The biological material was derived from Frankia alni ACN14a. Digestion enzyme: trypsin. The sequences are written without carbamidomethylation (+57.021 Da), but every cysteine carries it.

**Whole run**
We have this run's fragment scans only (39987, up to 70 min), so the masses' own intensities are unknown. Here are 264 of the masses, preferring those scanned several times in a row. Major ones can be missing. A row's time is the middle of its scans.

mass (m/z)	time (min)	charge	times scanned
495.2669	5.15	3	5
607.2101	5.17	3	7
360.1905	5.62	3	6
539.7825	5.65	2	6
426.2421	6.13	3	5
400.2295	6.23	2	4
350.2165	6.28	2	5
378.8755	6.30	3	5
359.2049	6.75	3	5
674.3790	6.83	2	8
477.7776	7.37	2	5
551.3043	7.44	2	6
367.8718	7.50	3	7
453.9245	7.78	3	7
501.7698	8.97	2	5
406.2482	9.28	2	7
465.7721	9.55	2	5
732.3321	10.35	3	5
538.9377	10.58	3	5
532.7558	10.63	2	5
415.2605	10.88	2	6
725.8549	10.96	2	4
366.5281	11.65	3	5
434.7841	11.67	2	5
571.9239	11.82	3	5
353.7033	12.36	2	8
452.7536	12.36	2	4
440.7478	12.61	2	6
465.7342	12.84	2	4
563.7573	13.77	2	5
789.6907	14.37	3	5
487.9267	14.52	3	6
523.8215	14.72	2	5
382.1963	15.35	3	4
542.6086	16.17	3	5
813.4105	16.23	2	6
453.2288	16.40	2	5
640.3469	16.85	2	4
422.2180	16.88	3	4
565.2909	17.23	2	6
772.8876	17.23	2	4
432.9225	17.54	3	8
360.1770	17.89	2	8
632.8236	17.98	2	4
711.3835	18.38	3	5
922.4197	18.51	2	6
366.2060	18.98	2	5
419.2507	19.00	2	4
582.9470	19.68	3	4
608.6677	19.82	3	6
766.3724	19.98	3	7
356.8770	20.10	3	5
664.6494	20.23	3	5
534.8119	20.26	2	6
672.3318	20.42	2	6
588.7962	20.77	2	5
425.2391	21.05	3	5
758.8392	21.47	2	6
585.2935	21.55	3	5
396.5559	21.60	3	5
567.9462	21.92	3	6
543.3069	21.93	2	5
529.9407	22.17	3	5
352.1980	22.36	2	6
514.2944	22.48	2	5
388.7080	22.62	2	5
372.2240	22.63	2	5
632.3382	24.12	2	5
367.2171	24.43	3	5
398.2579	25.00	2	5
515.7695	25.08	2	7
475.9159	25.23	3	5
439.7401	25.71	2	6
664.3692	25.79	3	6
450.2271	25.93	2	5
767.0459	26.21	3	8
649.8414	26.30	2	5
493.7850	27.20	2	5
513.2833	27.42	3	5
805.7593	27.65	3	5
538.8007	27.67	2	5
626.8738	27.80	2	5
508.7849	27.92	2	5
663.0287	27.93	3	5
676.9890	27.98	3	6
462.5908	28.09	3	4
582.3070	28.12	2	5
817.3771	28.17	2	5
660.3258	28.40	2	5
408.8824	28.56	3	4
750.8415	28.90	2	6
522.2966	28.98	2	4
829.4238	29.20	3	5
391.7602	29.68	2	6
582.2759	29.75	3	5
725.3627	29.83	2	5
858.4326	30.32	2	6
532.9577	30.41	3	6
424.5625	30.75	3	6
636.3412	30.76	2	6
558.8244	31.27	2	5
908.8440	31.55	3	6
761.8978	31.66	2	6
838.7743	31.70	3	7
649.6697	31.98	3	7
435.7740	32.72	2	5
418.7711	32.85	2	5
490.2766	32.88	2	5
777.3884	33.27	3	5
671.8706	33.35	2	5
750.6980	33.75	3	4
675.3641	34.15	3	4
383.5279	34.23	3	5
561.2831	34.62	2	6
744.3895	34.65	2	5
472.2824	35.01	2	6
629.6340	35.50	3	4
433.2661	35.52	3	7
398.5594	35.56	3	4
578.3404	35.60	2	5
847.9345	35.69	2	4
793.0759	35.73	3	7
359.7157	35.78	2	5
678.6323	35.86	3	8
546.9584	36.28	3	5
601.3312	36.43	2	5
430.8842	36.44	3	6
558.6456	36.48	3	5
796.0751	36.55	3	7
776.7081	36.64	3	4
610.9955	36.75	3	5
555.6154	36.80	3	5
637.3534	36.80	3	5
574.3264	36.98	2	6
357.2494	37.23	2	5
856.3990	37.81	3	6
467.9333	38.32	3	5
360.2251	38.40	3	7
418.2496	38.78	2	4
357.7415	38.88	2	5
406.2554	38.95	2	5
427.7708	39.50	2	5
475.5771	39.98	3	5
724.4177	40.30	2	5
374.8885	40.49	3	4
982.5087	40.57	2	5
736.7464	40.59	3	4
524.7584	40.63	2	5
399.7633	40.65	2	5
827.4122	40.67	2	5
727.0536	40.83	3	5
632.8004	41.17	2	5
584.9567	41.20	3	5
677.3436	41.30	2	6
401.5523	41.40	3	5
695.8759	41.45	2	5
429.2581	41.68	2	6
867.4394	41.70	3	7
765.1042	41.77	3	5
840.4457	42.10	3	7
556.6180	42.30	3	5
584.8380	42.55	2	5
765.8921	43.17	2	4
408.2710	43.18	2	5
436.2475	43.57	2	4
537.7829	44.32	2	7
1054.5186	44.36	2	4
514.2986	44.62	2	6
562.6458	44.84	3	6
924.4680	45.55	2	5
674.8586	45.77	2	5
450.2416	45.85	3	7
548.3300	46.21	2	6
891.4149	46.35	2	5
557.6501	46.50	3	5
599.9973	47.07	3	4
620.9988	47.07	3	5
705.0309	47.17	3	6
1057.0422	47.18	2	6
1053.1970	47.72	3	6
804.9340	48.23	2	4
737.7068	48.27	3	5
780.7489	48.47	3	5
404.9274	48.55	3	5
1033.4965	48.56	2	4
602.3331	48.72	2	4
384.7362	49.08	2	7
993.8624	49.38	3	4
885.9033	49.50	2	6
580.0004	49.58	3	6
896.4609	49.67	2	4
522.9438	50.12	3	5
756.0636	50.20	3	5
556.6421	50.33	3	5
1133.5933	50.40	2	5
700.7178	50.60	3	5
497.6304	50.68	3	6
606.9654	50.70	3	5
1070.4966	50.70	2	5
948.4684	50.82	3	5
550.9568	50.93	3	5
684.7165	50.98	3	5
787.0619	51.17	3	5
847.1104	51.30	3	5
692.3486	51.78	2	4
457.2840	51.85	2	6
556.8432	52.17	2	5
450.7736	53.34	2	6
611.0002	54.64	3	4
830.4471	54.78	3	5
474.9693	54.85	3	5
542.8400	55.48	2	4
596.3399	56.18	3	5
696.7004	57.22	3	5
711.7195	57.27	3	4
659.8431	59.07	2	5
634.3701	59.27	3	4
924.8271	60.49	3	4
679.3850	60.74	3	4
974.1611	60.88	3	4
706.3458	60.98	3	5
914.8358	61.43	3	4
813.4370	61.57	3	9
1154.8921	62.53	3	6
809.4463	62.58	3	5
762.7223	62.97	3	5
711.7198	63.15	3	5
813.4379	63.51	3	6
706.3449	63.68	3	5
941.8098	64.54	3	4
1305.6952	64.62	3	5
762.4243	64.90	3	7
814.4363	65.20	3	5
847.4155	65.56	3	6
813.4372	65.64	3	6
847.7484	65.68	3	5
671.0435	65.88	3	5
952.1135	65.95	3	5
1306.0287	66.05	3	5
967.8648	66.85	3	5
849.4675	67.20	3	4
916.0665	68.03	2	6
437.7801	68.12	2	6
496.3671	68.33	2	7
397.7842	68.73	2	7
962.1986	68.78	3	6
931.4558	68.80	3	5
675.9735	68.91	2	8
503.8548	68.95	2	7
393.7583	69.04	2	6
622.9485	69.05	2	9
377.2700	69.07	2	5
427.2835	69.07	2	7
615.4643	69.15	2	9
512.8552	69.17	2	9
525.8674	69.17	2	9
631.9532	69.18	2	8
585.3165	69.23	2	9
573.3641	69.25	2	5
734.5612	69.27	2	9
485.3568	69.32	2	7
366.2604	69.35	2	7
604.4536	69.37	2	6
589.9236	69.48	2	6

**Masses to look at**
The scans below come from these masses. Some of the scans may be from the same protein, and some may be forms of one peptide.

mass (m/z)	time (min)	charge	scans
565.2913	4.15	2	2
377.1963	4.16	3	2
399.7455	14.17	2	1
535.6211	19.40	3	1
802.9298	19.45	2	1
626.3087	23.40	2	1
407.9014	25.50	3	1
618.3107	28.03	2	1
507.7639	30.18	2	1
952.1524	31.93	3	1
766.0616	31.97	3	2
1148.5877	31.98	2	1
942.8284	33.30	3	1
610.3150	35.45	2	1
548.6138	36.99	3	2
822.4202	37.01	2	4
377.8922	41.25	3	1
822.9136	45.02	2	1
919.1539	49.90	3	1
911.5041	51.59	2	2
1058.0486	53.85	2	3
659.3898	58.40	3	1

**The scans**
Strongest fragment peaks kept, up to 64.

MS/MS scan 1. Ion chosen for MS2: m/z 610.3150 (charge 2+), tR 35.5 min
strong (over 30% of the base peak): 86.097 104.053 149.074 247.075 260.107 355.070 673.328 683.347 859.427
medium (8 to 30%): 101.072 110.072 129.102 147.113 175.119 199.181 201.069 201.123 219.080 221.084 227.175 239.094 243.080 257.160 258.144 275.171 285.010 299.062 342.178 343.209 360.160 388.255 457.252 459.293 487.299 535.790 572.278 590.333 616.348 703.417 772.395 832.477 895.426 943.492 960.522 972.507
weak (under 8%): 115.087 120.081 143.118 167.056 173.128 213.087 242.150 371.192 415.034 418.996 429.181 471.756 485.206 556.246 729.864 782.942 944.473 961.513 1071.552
Peptide candidates: {"MQQEIMALQK": 0.99}
Protein: Membrane protein insertase YidC (FRAAL6881, Q0RAN7)
Ion assignments: {"L/I immonium": 86.097, "Q immonium": 101.072, "M immonium": 104.053, "y1-H2O": 129.102, "y1": 147.113, "b2-NH3": 243.080, "y2-H2O": 257.160, "y2-NH3": 258.144, "b2": 260.107, "y2": 275.171, "int(QEI)": 371.192, "y3": 388.255, "y4": 459.293, "y8-H2O(2+)": 471.756, "y9-H2O(2+)": 535.790, "y5": 590.333, "y6": 703.417, "y8-NH3": 943.492, "y8": 960.522, "y9-NH3": 1071.552}

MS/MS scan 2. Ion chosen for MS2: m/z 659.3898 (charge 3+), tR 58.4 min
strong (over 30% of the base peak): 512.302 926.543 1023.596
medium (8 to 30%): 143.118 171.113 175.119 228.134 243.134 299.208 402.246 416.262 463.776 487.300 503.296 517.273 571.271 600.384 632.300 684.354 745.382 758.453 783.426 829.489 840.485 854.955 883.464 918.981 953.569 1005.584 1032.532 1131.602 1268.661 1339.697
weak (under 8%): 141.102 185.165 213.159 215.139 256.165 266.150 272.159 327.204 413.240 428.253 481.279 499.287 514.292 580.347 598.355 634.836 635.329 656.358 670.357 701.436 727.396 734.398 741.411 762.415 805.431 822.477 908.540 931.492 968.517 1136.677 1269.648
Peptide candidates: {"GLGVTAVIELPPAGTLAGIAR": 0.99}
Protein: [acyl-carrier-protein] S-malonyltransferase (FRAAL5668, Q0RE14)
Ion assignments: {"a2": 143.118, "b2": 171.113, "y1": 175.119, "int(VI-CO)": 185.165, "int(VI)": 213.159, "int(TL)": 215.139, "b3": 228.134, "int(IE)": 243.134, "int(PPA)": 266.150, "int(VTA)": 272.159, "a4": 299.208, "b4": 327.204, "int(AVIE)": 413.240, "y4": 416.262, "b5": 428.253, "y10(2+)": 463.776, "b6-H2O": 481.279, "y5": 487.300, "b6": 499.287, "y11-H2O(2+)": 503.296, "y11(2+)": 512.302, "b7-H2O": 580.347, "b7": 598.355, "y6": 600.384, "y7": 701.436, "y8": 758.453, "b9-H2O": 822.477, "y9": 829.489, "b9": 840.485, "y10-H2O": 908.540, "y10": 926.543, "b10": 953.569, "y11-H2O": 1005.584, "y11": 1023.596, "y12": 1136.677}

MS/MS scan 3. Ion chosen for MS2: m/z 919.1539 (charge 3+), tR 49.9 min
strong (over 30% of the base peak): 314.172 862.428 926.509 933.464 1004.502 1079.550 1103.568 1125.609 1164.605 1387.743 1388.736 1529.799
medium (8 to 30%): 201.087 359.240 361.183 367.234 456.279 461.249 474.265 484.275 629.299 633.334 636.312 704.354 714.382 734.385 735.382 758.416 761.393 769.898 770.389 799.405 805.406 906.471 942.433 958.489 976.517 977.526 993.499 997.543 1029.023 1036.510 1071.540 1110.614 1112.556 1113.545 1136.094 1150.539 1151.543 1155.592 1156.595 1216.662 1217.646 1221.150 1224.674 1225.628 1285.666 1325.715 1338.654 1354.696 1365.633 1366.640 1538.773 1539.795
Peptide candidates: {"LAELGLTAANRN[+0.9840]GAGQIVAAGTTEDLAR at M+1": 0.75, "LAELGLTAANRNGAGQ[+0.9840]IVAAGTTEDLAR at M+1": 0.05}
Protein: [acyl-carrier-protein] S-malonyltransferase (FRAAL5668, Q0RE14)
Ion assignments, taking the likeliest candidate: {"int(AE)": 201.087, "b3": 314.172, "y3": 359.240, "a5": 456.279, "y4": 474.265, "b5": 484.275, "b13-NH3(2+)": 633.334, "y6": 704.354, "b16-NH3(2+)": 761.393, "b16(2+)": 769.898, "y7": 805.406, "y8": 862.428, "y9": 933.464, "y20(2+)": 993.499, "y10": 1004.502, "y21(2+)": 1029.023, "y22(2+)": 1079.550, "y11": 1103.568, "b11": 1110.614, "y23(2+)": 1136.094, "y24-H2O(2+)": 1155.592, "y24(2+)": 1164.605, "y12": 1216.662, "y25(2+)": 1221.150, "y26(2+)": 1285.666, "y16": 1529.799, "b16": 1538.773}

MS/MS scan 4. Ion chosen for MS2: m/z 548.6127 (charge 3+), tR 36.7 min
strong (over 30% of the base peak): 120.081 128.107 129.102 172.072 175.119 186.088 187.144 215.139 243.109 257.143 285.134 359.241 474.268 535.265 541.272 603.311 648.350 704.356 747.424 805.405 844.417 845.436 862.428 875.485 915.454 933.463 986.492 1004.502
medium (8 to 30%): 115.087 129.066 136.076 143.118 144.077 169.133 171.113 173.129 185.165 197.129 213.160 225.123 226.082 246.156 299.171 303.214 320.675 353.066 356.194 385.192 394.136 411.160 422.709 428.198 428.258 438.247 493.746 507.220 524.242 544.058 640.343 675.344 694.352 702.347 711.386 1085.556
Peptide candidates: {"NGAGQIVAAGTTEDLAR": 0.90}
Protein: [acyl-carrier-protein] S-malonyltransferase (FRAAL5668, Q0RE14)
Ion assignments: {"int(GA)": 129.066, "int(VA-CO)": 143.118, "a2": 144.077, "int(VA)": 171.113, "b2": 172.072, "y1": 175.119, "int(IV-CO)": 185.165, "int(GQ)": 186.088, "int(IV)": 213.160, "b3-NH3": 226.082, "b3": 243.109, "y2": 246.156, "int(GQI)": 299.171, "y3": 359.241, "b5-NH3": 411.160, "y8-H2O(2+)": 422.709, "y4": 474.268, "y10-H2O(2+)": 493.746, "b6-NH3": 524.242, "b6": 541.272, "y5": 603.311, "b7": 640.343, "b8-NH3": 694.352, "y6": 704.356, "b8": 711.386, "y7": 805.405, "y8-H2O": 844.417, "y8": 862.428, "y9-H2O": 915.454, "y9": 933.463, "y10-H2O": 986.492, "y10": 1004.502, "y11-H2O": 1085.556}

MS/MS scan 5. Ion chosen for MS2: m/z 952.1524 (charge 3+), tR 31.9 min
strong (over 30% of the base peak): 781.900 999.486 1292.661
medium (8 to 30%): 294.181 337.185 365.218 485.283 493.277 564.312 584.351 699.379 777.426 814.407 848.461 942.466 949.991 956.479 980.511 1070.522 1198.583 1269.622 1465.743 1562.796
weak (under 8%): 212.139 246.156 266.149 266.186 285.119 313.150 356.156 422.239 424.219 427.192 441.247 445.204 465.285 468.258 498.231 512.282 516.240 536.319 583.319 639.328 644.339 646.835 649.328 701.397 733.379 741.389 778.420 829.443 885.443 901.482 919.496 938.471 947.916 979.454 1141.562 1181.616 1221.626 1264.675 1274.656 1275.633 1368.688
Peptide candidates: {"SGASAAAKPSQPPAAPPVAGAAGGADDVPAAAR": 0.99}
Protein: Membrane protein insertase YidC (FRAAL6881, Q0RAN7)
Ion assignments: {"y2": 246.156, "int(PPA)": 266.149, "b4-H2O": 285.119, "int(PPV)": 294.181, "int(PSQ)": 313.150, "int(PPAA)": 337.185, "b5-H2O": 356.156, "int(APPV)": 365.218, "int(PPVAG)": 422.239, "b6-H2O": 427.192, "int(KPSQ)": 441.247, "b6": 445.204, "y5-NH3": 468.258, "y5": 485.283, "int(PPVAGA)": 493.277, "b7-H2O": 498.231, "b7": 516.240, "y6": 584.351, "b8": 644.339, "b15(2+)": 646.835, "y7": 699.379, "y17(2+)": 733.379, "b9": 741.389, "y18(2+)": 781.900, "y8": 814.407, "y9": 885.443, "b11-H2O": 938.471, "y10": 942.466, "y22(2+)": 949.991, "b11": 956.479, "y11": 999.486, "y12": 1070.522, "y13": 1141.562, "y14": 1198.583, "b14": 1221.626, "y15": 1269.622, "b15-H2O": 1274.656, "b15-NH3": 1275.633, "b15": 1292.661, "y16": 1368.688, "y17": 1465.743, "y18": 1562.796}

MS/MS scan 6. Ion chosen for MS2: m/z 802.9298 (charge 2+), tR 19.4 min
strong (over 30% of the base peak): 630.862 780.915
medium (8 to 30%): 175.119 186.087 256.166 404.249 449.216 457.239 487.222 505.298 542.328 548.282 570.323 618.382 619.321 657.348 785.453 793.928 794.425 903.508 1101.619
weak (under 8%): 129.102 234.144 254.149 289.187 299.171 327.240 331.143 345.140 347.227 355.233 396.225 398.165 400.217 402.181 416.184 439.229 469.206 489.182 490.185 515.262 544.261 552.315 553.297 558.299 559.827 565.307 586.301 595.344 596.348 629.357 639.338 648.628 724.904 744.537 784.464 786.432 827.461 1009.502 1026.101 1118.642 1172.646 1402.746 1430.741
Peptide candidates: {"TGADAAPTPARPAPGVR": 0.90}
Protein: Membrane protein insertase YidC (FRAAL6881, Q0RAN7)
Ion assignments: {"y1": 175.119, "int(PGV)": 254.149, "b4": 345.140, "b5-H2O": 398.165, "b6-H2O": 469.206, "y11(2+)": 559.827, "y12(2+)": 595.344, "y6": 596.348, "y13(2+)": 630.862, "precursor-H2O(2+)": 793.928, "precursor-NH3(2+)": 794.425, "y9-NH3": 903.508, "b11": 1009.502, "y11-NH3": 1101.619, "y11": 1118.642, "y12-NH3": 1172.646, "a16": 1402.746, "b16": 1430.741}

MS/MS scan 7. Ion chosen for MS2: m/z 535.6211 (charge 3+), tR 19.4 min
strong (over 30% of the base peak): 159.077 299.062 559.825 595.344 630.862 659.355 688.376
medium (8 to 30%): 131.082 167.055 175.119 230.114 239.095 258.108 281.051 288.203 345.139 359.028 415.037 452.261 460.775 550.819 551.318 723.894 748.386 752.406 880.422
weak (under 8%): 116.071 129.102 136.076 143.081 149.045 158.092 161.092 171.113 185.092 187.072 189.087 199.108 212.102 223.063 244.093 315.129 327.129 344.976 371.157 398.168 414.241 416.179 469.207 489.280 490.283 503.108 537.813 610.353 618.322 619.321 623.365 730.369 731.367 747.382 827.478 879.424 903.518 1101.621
The same neutral mass as scan 6, in a different charge state and at about the same time. Shared peaks include that scan's b4, y1, y11(2+), y12(2+) and y13(2+).
Peptide candidates: {"TGADAAPTPARPAPGVR": 0.99}
Protein: Membrane protein insertase YidC (FRAAL6881, Q0RAN7)
Ion assignments: {"a2": 131.082, "int(AA)": 143.081, "y1-NH3": 158.092, "b2": 159.077, "int(PT-CO)": 171.113, "y1": 175.119, "int(AD)": 187.072, "int(PT)": 199.108, "b3-H2O": 212.102, "b3": 230.114, "int(GAD)": 244.093, "int(ADA)": 258.108, "int(GADA)": 315.129, "b4-H2O": 327.129, "b4": 345.139, "b5-H2O": 398.168, "b5": 416.179, "y9-NH3(2+)": 452.261, "y9(2+)": 460.775, "b6-H2O": 469.207, "y11-H2O(2+)": 550.819, "y11-H2O(2+) M+1": 551.318, "y11(2+)": 559.825, "y12(2+)": 595.344, "y13(2+)": 630.862, "y14(2+)": 688.376, "y15(2+)": 723.894, "y16(2+)": 752.406, "y9-NH3": 903.518, "y11-NH3": 1101.621}

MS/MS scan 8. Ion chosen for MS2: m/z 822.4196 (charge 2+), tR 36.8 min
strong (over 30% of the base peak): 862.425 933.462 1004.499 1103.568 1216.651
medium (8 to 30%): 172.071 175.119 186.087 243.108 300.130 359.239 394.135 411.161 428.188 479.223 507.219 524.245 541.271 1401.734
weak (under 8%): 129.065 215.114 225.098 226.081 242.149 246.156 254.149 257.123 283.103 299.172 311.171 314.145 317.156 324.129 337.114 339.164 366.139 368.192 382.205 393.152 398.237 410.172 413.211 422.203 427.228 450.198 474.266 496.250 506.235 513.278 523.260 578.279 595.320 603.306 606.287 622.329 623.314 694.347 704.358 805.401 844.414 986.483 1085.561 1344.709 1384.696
Same neutral mass as scan 4, in a different charge state and at about the same time. Recurring here: that scan's y3, y4, y5, y6, y7, y8, y9 and y10.
Peptide candidates: {"NGAGQIVAAGTTEDLAR": 0.99}
Protein: [acyl-carrier-protein] S-malonyltransferase (FRAAL5668, Q0RE14)
Ion assignments: {"int(GA)": 129.065, "b2": 172.071, "y1": 175.119, "int(GQ)": 186.087, "a3": 215.114, "b3-H2O": 225.098, "b3-NH3": 226.081, "int(QI)": 242.149, "b3": 243.108, "y2": 246.156, "int(AGQ)": 257.123, "b4-NH3": 283.103, "int(GQI)": 299.172, "b4": 300.130, "int(GAGQ)": 314.145, "y3": 359.239, "int(GQIV)": 398.237, "b5-NH3": 411.161, "b5": 428.188, "y4": 474.266, "a6": 513.278, "b6-H2O": 523.260, "b6-NH3": 524.245, "b6": 541.271, "y5": 603.306, "b7-H2O": 622.329, "b7-NH3": 623.314, "b8-NH3": 694.347, "y6": 704.358, "y7": 805.401, "y8-H2O": 844.414, "y8": 862.425, "y9": 933.462, "y10-H2O": 986.483, "y10": 1004.499, "y11-H2O": 1085.561, "y11": 1103.568, "y12": 1216.651, "y13": 1344.709, "y14-NH3": 1384.696, "y14": 1401.734}

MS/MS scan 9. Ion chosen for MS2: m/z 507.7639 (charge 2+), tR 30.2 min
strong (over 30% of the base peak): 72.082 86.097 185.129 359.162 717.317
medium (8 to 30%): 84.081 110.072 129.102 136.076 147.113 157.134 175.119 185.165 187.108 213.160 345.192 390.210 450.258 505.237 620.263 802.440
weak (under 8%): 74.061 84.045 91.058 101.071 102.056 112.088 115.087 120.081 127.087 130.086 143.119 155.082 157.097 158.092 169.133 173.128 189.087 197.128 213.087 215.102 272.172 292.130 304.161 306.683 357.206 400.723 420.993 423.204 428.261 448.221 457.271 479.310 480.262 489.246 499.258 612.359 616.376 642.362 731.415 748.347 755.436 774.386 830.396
Peptide candidates: {"LAIPDDGASR": 0.99}
Protein: ATP-grasp domain-containing protein (FRAAL0877, Q0RSB9)
Ion assignments: {"L/I immonium": 86.097, "R-NH3 immonium": 112.088, "a2": 157.134, "y1-NH3": 158.092, "y1": 175.119, "b2": 185.129, "int(PD)": 213.087, "y7(2+)": 359.162, "y4": 390.210, "y5": 505.237, "y6": 620.263, "y7": 717.317, "y8": 830.396}

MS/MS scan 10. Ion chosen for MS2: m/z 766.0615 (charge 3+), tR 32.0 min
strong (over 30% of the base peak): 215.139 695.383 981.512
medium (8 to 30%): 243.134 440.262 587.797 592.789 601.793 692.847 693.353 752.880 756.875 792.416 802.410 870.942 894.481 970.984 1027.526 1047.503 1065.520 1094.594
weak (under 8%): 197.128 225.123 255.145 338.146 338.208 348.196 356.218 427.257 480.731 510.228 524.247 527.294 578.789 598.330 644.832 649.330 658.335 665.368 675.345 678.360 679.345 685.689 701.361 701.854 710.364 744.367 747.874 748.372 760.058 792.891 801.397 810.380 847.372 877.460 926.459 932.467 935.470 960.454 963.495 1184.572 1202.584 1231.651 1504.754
Peptide candidates: {"ELIAEHVGTDHLSQAPASPAPR": 0.99}
Protein: [acyl-carrier-protein] S-malonyltransferase (FRAAL5668, Q0RE14)
Ion assignments: {"a2": 215.139, "b2-H2O": 225.123, "b2": 243.134, "y2-NH3": 255.145, "int(AEH)": 338.146, "b3-H2O": 338.208, "y7(2+)": 348.196, "b3": 356.218, "b4": 427.257, "y4": 440.262, "y5": 527.294, "b11-H2O(2+)": 592.789, "y6": 598.330, "b11(2+)": 601.793, "b12-H2O(2+)": 649.330, "b12(2+)": 658.335, "b6-H2O": 675.345, "y7-NH3": 678.360, "b13-H2O(2+)": 692.847, "b6": 693.353, "y7": 695.383, "b13(2+)": 701.854, "y15-NH3(2+)": 744.367, "y15(2+)": 752.880, "b14-H2O(2+)": 756.875, "precursor-H2O(3+)": 760.058, "b15-NH3(2+)": 792.891, "b15(2+)": 801.397, "y16(2+)": 802.410, "y17(2+)": 870.942, "y9-NH3": 877.460, "y9": 894.481, "y18-H2O(2+)": 926.459, "y18(2+)": 935.470, "y10-H2O": 963.495, "y19(2+)": 970.984, "y10": 981.512, "y20(2+)": 1027.526, "b10-H2O": 1047.503, "b10": 1065.520, "y11": 1094.594, "b11-H2O": 1184.572, "b11": 1202.584, "y12": 1231.651, "y15": 1504.754}

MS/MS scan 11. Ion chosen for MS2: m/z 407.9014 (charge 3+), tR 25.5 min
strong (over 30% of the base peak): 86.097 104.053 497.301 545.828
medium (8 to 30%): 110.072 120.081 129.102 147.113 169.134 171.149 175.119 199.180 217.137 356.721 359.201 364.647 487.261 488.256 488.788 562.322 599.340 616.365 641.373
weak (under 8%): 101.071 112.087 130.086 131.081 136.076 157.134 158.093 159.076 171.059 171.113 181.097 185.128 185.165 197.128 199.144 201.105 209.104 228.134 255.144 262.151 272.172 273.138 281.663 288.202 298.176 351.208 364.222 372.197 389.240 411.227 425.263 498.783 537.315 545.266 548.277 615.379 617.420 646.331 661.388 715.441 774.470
Peptide candidates: {"MPPVRPLAAGGR": 0.90}
Protein: Membrane protein insertase YidC (FRAAL6881, Q0RAN7)
Ion assignments: {"L/I immonium": 86.097, "M immonium": 104.053, "R-NH3 immonium": 112.087, "int(LA-CO)": 157.134, "y1-NH3": 158.093, "int(PV-CO)": 169.134, "y1": 175.119, "int(LA)": 185.128, "int(PV)": 197.128, "a2": 201.105, "y11(3+)": 364.222, "b10-NH3(2+)": 487.261, "y10-NH3(2+)": 488.788, "y10(2+)": 497.301, "y11-NH3(2+)": 537.315, "y11(2+)": 545.828, "y7": 641.373}
Probably co-isolated: IMTTLVHHLR (3+), giving y2 288.202, y3 425.263, y4 562.322, y5 661.388, y6 774.470

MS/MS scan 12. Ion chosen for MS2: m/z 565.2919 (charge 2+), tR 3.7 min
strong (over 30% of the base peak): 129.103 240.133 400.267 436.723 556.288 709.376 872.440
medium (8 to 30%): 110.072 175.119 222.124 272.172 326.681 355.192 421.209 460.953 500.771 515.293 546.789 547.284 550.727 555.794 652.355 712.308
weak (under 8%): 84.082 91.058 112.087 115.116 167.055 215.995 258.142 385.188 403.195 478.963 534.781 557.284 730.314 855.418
Peptide candidates: {"EKYGHDKPR": 0.99}
Protein: Membrane protein insertase YidC (FRAAL6881, Q0RAN7)
Ion assignments: {"K-NH3 immonium": 84.082, "H immonium": 110.072, "R-NH3 immonium": 112.087, "y1": 175.119, "b2-H2O": 240.133, "b2": 258.142, "y2": 272.172, "y5(2+)": 326.681, "y6(2+)": 355.192, "y3": 400.267, "b3-H2O": 403.195, "b3": 421.209, "y7(2+)": 436.723, "y8(2+)": 500.771, "y4": 515.293, "precursor-H2O(2+)": 556.288, "y5": 652.355, "y6": 709.376, "b6-H2O": 712.308, "b6": 730.314, "y7-NH3": 855.418, "y7": 872.440}

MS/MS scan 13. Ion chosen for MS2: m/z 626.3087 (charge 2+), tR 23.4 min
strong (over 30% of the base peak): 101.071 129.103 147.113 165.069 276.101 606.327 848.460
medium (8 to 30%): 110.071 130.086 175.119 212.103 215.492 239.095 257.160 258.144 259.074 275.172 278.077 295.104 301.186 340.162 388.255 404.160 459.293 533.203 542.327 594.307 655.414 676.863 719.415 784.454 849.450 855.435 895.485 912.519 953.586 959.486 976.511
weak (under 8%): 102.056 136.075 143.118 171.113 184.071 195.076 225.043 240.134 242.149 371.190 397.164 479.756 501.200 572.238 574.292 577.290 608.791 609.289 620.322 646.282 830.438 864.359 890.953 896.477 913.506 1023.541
Relative to scan 1, this peptide measures about 31.99 Da heavier. Shared peaks include that scan's y1, y2, y3 and y4.
Peptide candidates: {"M[+15.9949]QQEIM[+15.9949]ALQK": 0.99}
Protein: Membrane protein insertase YidC (FRAAL6881, Q0RAN7)
Ion assignments: {"Q immonium": 101.071, "E immonium": 102.056, "y1-H2O": 129.103, "y1-NH3": 130.086, "y1": 147.113, "b2-CH4SO": 212.103, "int(LQ)": 242.149, "y2-H2O": 257.160, "y2-NH3": 258.144, "b2-NH3": 259.074, "y2": 275.172, "b2": 276.101, "b3-CH4SO": 340.162, "y3": 388.255, "b3": 404.160, "y4": 459.293, "y8-H2O(2+)": 479.756, "b4": 533.203, "y5-CH4SO": 542.327, "precursor-CH4SO(2+)": 594.307, "y5": 606.327, "b5": 646.282, "y6-CH4SO": 655.414, "y6": 719.415, "y7-CH4SO": 784.454, "y7-H2O": 830.438, "y7": 848.460, "b7": 864.359, "y8-CH4SO": 912.519, "y8-NH3": 959.486, "y8": 976.511}

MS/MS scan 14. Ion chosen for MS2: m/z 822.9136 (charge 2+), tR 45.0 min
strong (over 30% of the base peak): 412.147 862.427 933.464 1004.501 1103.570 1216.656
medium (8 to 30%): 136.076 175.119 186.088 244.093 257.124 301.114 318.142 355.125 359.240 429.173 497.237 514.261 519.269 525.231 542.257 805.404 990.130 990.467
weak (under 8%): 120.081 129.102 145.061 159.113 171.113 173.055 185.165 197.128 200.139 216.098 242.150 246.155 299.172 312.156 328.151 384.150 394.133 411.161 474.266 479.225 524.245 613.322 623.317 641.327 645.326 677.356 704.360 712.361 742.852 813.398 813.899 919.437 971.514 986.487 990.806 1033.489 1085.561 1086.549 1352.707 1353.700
Against scan 8, the neutral mass is about 0.99 Da heavier. Shared peaks include that scan's y4, y6, y7, y8, y9, y10, y11 and y12. Shifted by that mass: scan 8's b2 to 173.055, b3 to 244.093, b4 to 301.114, b5 to 429.173, b6 to 542.257.
Peptide candidates: {"N[+0.9840]GAGQIVAAGTTEDLAR": 0.98}
Protein: [acyl-carrier-protein] S-malonyltransferase (FRAAL5668, Q0RE14)
Ion assignments: {"a2": 145.061, "int(VA)": 171.113, "b2": 173.055, "y1": 175.119, "int(GQ)": 186.088, "a3": 216.098, "int(QI)": 242.150, "b3": 244.093, "y2": 246.155, "int(AGQ)": 257.124, "int(GQI)": 299.172, "b4": 301.114, "y3": 359.240, "b5-H2O": 411.161, "b5-NH3": 412.147, "b5": 429.173, "y4": 474.266, "a6": 514.261, "b6-H2O": 524.245, "b6-NH3": 525.231, "b6": 542.257, "b7-H2O": 623.317, "b7": 641.327, "y6": 704.360, "b8": 712.361, "y7": 805.404, "y8": 862.427, "y9": 933.464, "y10-H2O": 986.487, "y10": 1004.501, "y11-H2O": 1085.561, "y11-NH3": 1086.549, "y11": 1103.570, "y12": 1216.656}

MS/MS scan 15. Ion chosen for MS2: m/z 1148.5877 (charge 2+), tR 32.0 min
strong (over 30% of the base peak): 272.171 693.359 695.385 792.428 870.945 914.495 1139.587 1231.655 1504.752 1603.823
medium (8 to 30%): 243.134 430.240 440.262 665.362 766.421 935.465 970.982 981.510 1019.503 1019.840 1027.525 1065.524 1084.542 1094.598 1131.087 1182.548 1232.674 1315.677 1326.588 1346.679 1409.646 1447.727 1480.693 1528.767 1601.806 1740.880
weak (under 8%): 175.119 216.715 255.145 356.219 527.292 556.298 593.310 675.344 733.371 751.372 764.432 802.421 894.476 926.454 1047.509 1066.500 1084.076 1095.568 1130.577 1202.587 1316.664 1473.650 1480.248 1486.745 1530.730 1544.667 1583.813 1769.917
The same neutral mass as scan 10, in a different charge state and at about the same time. The peaks in common include scan 10's y11, y12, y15, y16(2+), y17(2+), y18(2+), y19(2+) and y20(2+).
Peptide candidates: {"ELIAEHVGTDHLSQAPASPAPR": 0.99}
Protein: [acyl-carrier-protein] S-malonyltransferase (FRAAL5668, Q0RE14)
Ion assignments: {"y1": 175.119, "b2": 243.134, "y2-NH3": 255.145, "y2": 272.171, "b3": 356.219, "y4": 440.262, "y5": 527.292, "b5": 556.298, "a6": 665.362, "b6-H2O": 675.344, "b6": 693.359, "y7": 695.385, "a7": 764.432, "y8": 766.421, "b7": 792.428, "y16(2+)": 802.421, "y17(2+)": 870.945, "y9": 894.476, "y18-H2O(2+)": 926.454, "y18(2+)": 935.465, "y19(2+)": 970.982, "y10": 981.510, "y20(2+)": 1027.525, "b10-H2O": 1047.509, "b10": 1065.524, "y21(2+)": 1084.076, "y11": 1094.598, "precursor-H2O(2+)": 1139.587, "b11": 1202.587, "y12": 1231.655, "b12": 1315.677, "y13": 1346.679, "y14": 1447.727, "y15-H2O": 1486.745, "y15": 1504.752, "b15": 1601.806, "y16": 1603.823, "y17": 1740.880}

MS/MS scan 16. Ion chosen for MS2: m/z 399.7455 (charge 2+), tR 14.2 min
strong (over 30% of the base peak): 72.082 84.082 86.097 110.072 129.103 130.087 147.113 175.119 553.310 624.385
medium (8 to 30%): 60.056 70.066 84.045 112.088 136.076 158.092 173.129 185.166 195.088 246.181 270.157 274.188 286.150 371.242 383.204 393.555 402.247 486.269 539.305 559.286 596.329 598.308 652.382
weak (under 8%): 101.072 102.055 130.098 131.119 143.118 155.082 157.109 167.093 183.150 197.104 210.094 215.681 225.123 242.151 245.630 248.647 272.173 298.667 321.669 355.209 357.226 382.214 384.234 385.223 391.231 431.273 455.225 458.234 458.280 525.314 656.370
Peptide candidates: {"RELPGVK": 0.90}
Protein: [acyl-carrier-protein] S-malonyltransferase (FRAAL5668, Q0RE14)
Ion assignments: {"P immonium": 70.066, "V immonium": 72.082, "E-H2O immonium": 84.045, "K-NH3 immonium": 84.082, "L/I immonium": 86.097, "E immonium": 102.055, "R-NH3 immonium": 112.088, "y1-H2O": 129.103, "y1-NH3": 130.087, "y1": 147.113, "int(PG)": 155.082, "y2": 246.181, "b4(2+)": 248.647, "b2": 286.150, "a3": 371.242, "b3-NH3": 382.214, "precursor-NH3(2+)": 391.231, "a5": 525.314, "b5": 553.310, "a6": 624.385, "b6": 652.382}
Probably co-isolated: RLSELGHQVR (3+), giving y1 175.119, y2 274.188, b3 357.226, y3 402.247, b4 486.269, y4 539.305, y5 596.329, b6 656.370

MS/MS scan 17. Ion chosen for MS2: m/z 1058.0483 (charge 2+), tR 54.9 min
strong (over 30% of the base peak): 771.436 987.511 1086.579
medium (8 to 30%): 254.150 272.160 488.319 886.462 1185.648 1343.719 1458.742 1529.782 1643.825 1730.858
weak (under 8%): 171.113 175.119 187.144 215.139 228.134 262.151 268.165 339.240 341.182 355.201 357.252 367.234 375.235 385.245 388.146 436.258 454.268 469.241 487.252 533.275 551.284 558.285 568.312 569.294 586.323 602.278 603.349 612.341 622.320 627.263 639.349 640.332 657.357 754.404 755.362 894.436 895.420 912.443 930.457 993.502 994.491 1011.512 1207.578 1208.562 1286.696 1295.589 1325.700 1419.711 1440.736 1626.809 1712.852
Peptide candidates: {"VATLSNADGTVVTDPADLLSR": 0.99}
Protein: [acyl-carrier-protein] S-malonyltransferase (FRAAL5668, Q0RE14)
Ion assignments: {"b2": 171.113, "y1": 175.119, "int(TL-CO)": 187.144, "int(TL)": 215.139, "b3-H2O": 254.150, "y2": 262.151, "b3": 272.160, "a4": 357.252, "b4-H2O": 367.234, "y3": 375.235, "b4": 385.245, "int(SNAD)": 388.146, "b5-H2O": 454.268, "y4": 488.319, "b6-H2O": 568.312, "b6-NH3": 569.294, "b6": 586.323, "y5": 603.349, "b7-H2O": 639.349, "b7-NH3": 640.332, "b7": 657.357, "y7-NH3": 754.404, "b8-NH3": 755.362, "y7": 771.436, "y8": 886.462, "b10-H2O": 912.443, "b10": 930.457, "y9": 987.511, "b11-H2O": 1011.512, "y10": 1086.579, "y11": 1185.648, "y12": 1286.696, "y13-H2O": 1325.700, "y13": 1343.719, "y14-H2O": 1440.736, "y14": 1458.742, "y15": 1529.782, "y16-NH3": 1626.809, "y16": 1643.825, "y17-H2O": 1712.852, "y17": 1730.858}

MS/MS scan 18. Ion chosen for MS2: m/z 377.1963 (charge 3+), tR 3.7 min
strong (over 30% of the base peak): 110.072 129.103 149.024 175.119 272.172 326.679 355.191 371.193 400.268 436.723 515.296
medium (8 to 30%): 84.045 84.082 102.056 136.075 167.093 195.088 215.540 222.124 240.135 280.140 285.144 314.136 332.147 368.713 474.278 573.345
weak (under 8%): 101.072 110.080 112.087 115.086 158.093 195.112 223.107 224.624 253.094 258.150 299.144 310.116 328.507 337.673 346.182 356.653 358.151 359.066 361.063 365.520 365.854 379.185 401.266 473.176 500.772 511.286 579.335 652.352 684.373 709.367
The same neutral mass as scan 12, at another charge and at about the same time. Recurring here: that scan's y3, y4, y5, y5(2+), y6, y6(2+), y7(2+) and y8(2+).
Peptide candidates: {"EKYGHDKPR": 0.99}
Protein: Membrane protein insertase YidC (FRAAL6881, Q0RAN7)
Ion assignments: {"E-H2O immonium": 84.045, "K-NH3 immonium": 84.082, "a1": 102.056, "H immonium": 110.072, "R-NH3 immonium": 112.087, "Y immonium": 136.075, "y1-NH3": 158.093, "int(GH-CO)": 167.093, "y1": 175.119, "int(GH)": 195.088, "b2-H2O": 240.135, "int(HD)": 253.094, "y4(2+)": 258.150, "y2": 272.172, "b5-H2O(2+)": 299.144, "int(GHD)": 310.116, "y5(2+)": 326.679, "y6-H2O(2+)": 346.182, "y6(2+)": 355.191, "b6-H2O(2+)": 356.653, "int(YGH)": 358.151, "precursor-H2O(3+)": 371.193, "y3": 400.268, "y7(2+)": 436.723, "int(YGHD)": 473.176, "y8(2+)": 500.772, "y4": 515.296, "y5": 652.352, "y6": 709.367}

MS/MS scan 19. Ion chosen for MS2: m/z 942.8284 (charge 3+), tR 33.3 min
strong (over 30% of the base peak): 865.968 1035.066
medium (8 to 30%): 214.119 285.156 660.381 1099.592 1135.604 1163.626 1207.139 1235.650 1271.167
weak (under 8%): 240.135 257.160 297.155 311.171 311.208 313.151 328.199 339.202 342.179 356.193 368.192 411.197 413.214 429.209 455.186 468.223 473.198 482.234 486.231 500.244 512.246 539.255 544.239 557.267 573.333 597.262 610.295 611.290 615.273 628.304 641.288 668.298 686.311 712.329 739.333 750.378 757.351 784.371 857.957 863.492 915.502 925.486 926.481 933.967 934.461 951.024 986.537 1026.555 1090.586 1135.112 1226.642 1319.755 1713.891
Peptide candidates: {"AAAAAGSGAEPAAVPAAGDGAATRPVPAPAGVR at M+1": 0.90}
Protein: Membrane protein insertase YidC (FRAAL6881, Q0RAN7)
Ion assignments: {"b3": 214.119, "int(PAA)": 240.135, "y2-NH3": 257.160, "b4": 285.156, "int(PAAG)": 297.155, "a5": 328.199, "int(PAAV)": 339.202, "b5": 356.193, "b6": 413.214, "b7-H2O": 482.234, "b7": 500.244, "b8-H2O": 539.255, "b8": 557.267, "b9-H2O": 610.295, "b9": 628.304, "y14(2+)": 660.381, "b10-H2O": 739.333, "b10": 757.351, "y19(2+)": 865.968, "y20(2+)": 915.502, "y21(2+)": 951.024, "y22(2+)": 986.537, "y23-NH3(2+)": 1026.555, "y23(2+)": 1035.066, "y24-H2O(2+)": 1090.586, "y24(2+)": 1099.592, "y25(2+)": 1135.112, "y25(2+) M+1": 1135.604, "y26(2+)": 1163.626, "y27(2+)": 1207.139, "y28-H2O(2+)": 1226.642, "y28(2+)": 1235.650, "y29(2+)": 1271.167, "y14": 1319.755, "y19-NH3": 1713.891}

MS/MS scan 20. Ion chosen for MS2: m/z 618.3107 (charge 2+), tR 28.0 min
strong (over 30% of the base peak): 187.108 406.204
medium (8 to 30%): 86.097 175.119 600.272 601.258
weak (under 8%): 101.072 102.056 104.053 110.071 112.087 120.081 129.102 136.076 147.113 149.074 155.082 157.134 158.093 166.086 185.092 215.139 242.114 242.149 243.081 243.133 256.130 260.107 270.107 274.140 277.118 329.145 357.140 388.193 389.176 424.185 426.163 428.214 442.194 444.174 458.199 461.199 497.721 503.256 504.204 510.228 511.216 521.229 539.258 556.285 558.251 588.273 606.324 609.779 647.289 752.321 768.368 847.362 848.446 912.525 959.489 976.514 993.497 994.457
Relative to scan 13, the neutral mass is about 16.00 Da lighter. Recurring here: scan 13's y1, y5, y7 and y8. Moved by the same mass: scan 13's b2 to 260.107.
Peptide candidates: {"MQQEIM[+15.9949]ALQK": 0.90}
Protein: Membrane protein insertase YidC (FRAAL6881, Q0RAN7)
Ion assignments: {"L/I immonium": 86.097, "Q immonium": 101.072, "E immonium": 102.056, "M immonium": 104.053, "y1-H2O": 129.102, "y1": 147.113, "b2-NH3": 243.081, "b2": 260.107, "y5": 606.324, "y7": 848.446, "y8-NH3": 959.489, "y8": 976.514}

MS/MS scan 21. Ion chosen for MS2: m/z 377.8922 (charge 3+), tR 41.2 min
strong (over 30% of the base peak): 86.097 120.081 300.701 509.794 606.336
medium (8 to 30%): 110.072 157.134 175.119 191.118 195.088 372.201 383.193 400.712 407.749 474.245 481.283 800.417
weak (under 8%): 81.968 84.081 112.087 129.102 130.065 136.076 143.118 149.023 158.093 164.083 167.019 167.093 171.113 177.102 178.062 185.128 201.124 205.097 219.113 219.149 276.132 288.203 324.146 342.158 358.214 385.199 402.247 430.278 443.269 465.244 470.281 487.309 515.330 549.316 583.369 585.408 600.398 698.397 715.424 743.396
Peptide candidates: {"LGFVDIGVRR": 0.99}
Protein: Acetyltransferase (FRAAL1129, Q0RRM4)
Ion assignments: {"L/I immonium": 86.097, "R-NH3 immonium": 112.087, "F immonium": 120.081, "a2": 143.118, "y1-NH3": 158.093, "b2": 171.113, "y1": 175.119, "int(GF-CO)": 177.102, "int(GF)": 205.097, "y5(2+)": 300.701, "y6(2+)": 358.214, "y7(2+)": 407.749, "y4-NH3": 470.281, "y8(2+)": 481.283, "y4": 487.309, "y9(2+)": 509.794, "y5-NH3": 583.369, "y5": 600.398, "y6-NH3": 698.397, "y6": 715.424}

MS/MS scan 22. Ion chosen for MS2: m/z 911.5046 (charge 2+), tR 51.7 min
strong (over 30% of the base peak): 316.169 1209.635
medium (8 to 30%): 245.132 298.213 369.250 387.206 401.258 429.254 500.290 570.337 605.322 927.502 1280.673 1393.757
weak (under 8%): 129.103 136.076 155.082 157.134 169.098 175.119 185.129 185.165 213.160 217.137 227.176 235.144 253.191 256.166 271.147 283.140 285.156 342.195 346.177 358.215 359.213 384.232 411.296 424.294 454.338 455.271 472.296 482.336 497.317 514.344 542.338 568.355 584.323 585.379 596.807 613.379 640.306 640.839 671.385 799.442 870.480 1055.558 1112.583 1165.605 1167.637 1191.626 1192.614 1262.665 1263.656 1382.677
Peptide candidates: {"MLAILAPGQGAQTPGQLR": 0.99}
Protein: [acyl-carrier-protein] S-malonyltransferase (FRAAL5668, Q0RE14)
Ion assignments: {"int(PG)": 155.082, "int(LA-CO)": 157.134, "int(AP)": 169.098, "y1": 175.119, "int(LA)": 185.129, "a2": 217.137, "int(IL)": 227.176, "b2": 245.132, "int(PGQ)": 283.140, "int(LAI)": 298.213, "b3": 316.169, "int(AILA)": 369.250, "a4": 401.258, "int(LAIL)": 411.296, "b4": 429.254, "y4-H2O": 455.271, "a5": 514.344, "b5": 542.338, "y5": 570.337, "a6": 585.379, "y12-NH3(2+)": 596.807, "y12(2+)": 605.322, "b6": 613.379, "y13(2+)": 640.839, "y6": 671.385, "y7": 799.442, "y8": 870.480, "y9": 927.502, "y10": 1055.558, "y11": 1112.583, "y12-H2O": 1191.626, "y12-NH3": 1192.614, "y12": 1209.635, "y13-H2O": 1262.665, "y13-NH3": 1263.656, "y13": 1280.673, "y14": 1393.757}

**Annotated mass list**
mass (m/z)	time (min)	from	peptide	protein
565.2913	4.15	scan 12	EKYGHDKPR	Membrane protein insertase YidC (Q0RAN7)
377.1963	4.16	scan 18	EKYGHDKPR	Membrane protein insertase YidC (Q0RAN7)
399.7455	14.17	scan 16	RELPGVK	[acyl-carrier-protein] S-malonyltransferase (Q0RE14)
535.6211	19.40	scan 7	TGADAAPTPARPAPGVR	Membrane protein insertase YidC (Q0RAN7)
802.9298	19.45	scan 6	TGADAAPTPARPAPGVR	Membrane protein insertase YidC (Q0RAN7)
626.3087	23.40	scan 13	M[+15.9949]QQEIM[+15.9949]ALQK	Membrane protein insertase YidC (Q0RAN7)
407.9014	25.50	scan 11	MPPVRPLAAGGR	Membrane protein insertase YidC (Q0RAN7)
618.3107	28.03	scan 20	MQQEIM[+15.9949]ALQK	Membrane protein insertase YidC (Q0RAN7)
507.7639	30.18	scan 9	LAIPDDGASR	ATP-grasp domain-containing protein (Q0RSB9)
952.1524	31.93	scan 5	SGASAAAKPSQPPAAPPVAGAAGGADDVPAAAR	Membrane protein insertase YidC (Q0RAN7)
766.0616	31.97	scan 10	ELIAEHVGTDHLSQAPASPAPR	[acyl-carrier-protein] S-malonyltransferase (Q0RE14)
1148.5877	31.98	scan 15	ELIAEHVGTDHLSQAPASPAPR	[acyl-carrier-protein] S-malonyltransferase (Q0RE14)
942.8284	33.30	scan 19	AAAAAGSGAEPAAVPAAGDGAATRPVPAPAGVR at M+1	Membrane protein insertase YidC (Q0RAN7)
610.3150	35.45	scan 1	MQQEIMALQK	Membrane protein insertase YidC (Q0RAN7)
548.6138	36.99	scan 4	NGAGQIVAAGTTEDLAR	[acyl-carrier-protein] S-malonyltransferase (Q0RE14)
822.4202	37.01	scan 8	NGAGQIVAAGTTEDLAR	[acyl-carrier-protein] S-malonyltransferase (Q0RE14)
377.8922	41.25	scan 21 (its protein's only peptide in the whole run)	LGFVDIGVRR	Acetyltransferase (Q0RRM4) (rests on one peptide)
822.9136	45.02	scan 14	N[+0.9840]GAGQIVAAGTTEDLAR	[acyl-carrier-protein] S-malonyltransferase (Q0RE14)
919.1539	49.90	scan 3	LAELGLTAANRN[+0.9840]GAGQIVAAGTTEDLAR at M+1 (uncertain)	[acyl-carrier-protein] S-malonyltransferase (Q0RE14)
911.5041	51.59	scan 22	MLAILAPGQGAQTPGQLR	[acyl-carrier-protein] S-malonyltransferase (Q0RE14)
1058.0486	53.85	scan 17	VATLSNADGTVVTDPADLLSR	[acyl-carrier-protein] S-malonyltransferase (Q0RE14)
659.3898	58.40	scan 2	GLGVTAVIELPPAGTLAGIAR	[acyl-carrier-protein] S-malonyltransferase (Q0RE14)

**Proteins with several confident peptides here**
- Scans 1, 5, 6, 7, 11, 12, 13, 18, 19 and 20: 6 peptides of Membrane protein insertase YidC (FRAAL6881, Q0RAN7). These scans cover residues 73-91, 259-270, 276-292, 359-391 and 416-448 of its 470 residues.
- Scans 2, 3, 4, 8, 10, 14, 15, 16, 17 and 22: 7 peptides of [acyl-carrier-protein] S-malonyltransferase (FRAAL5668, Q0RE14). These scans cover residues 1-18, 148-175, 221-241, 261-288 and 303-324 of its 341 residues.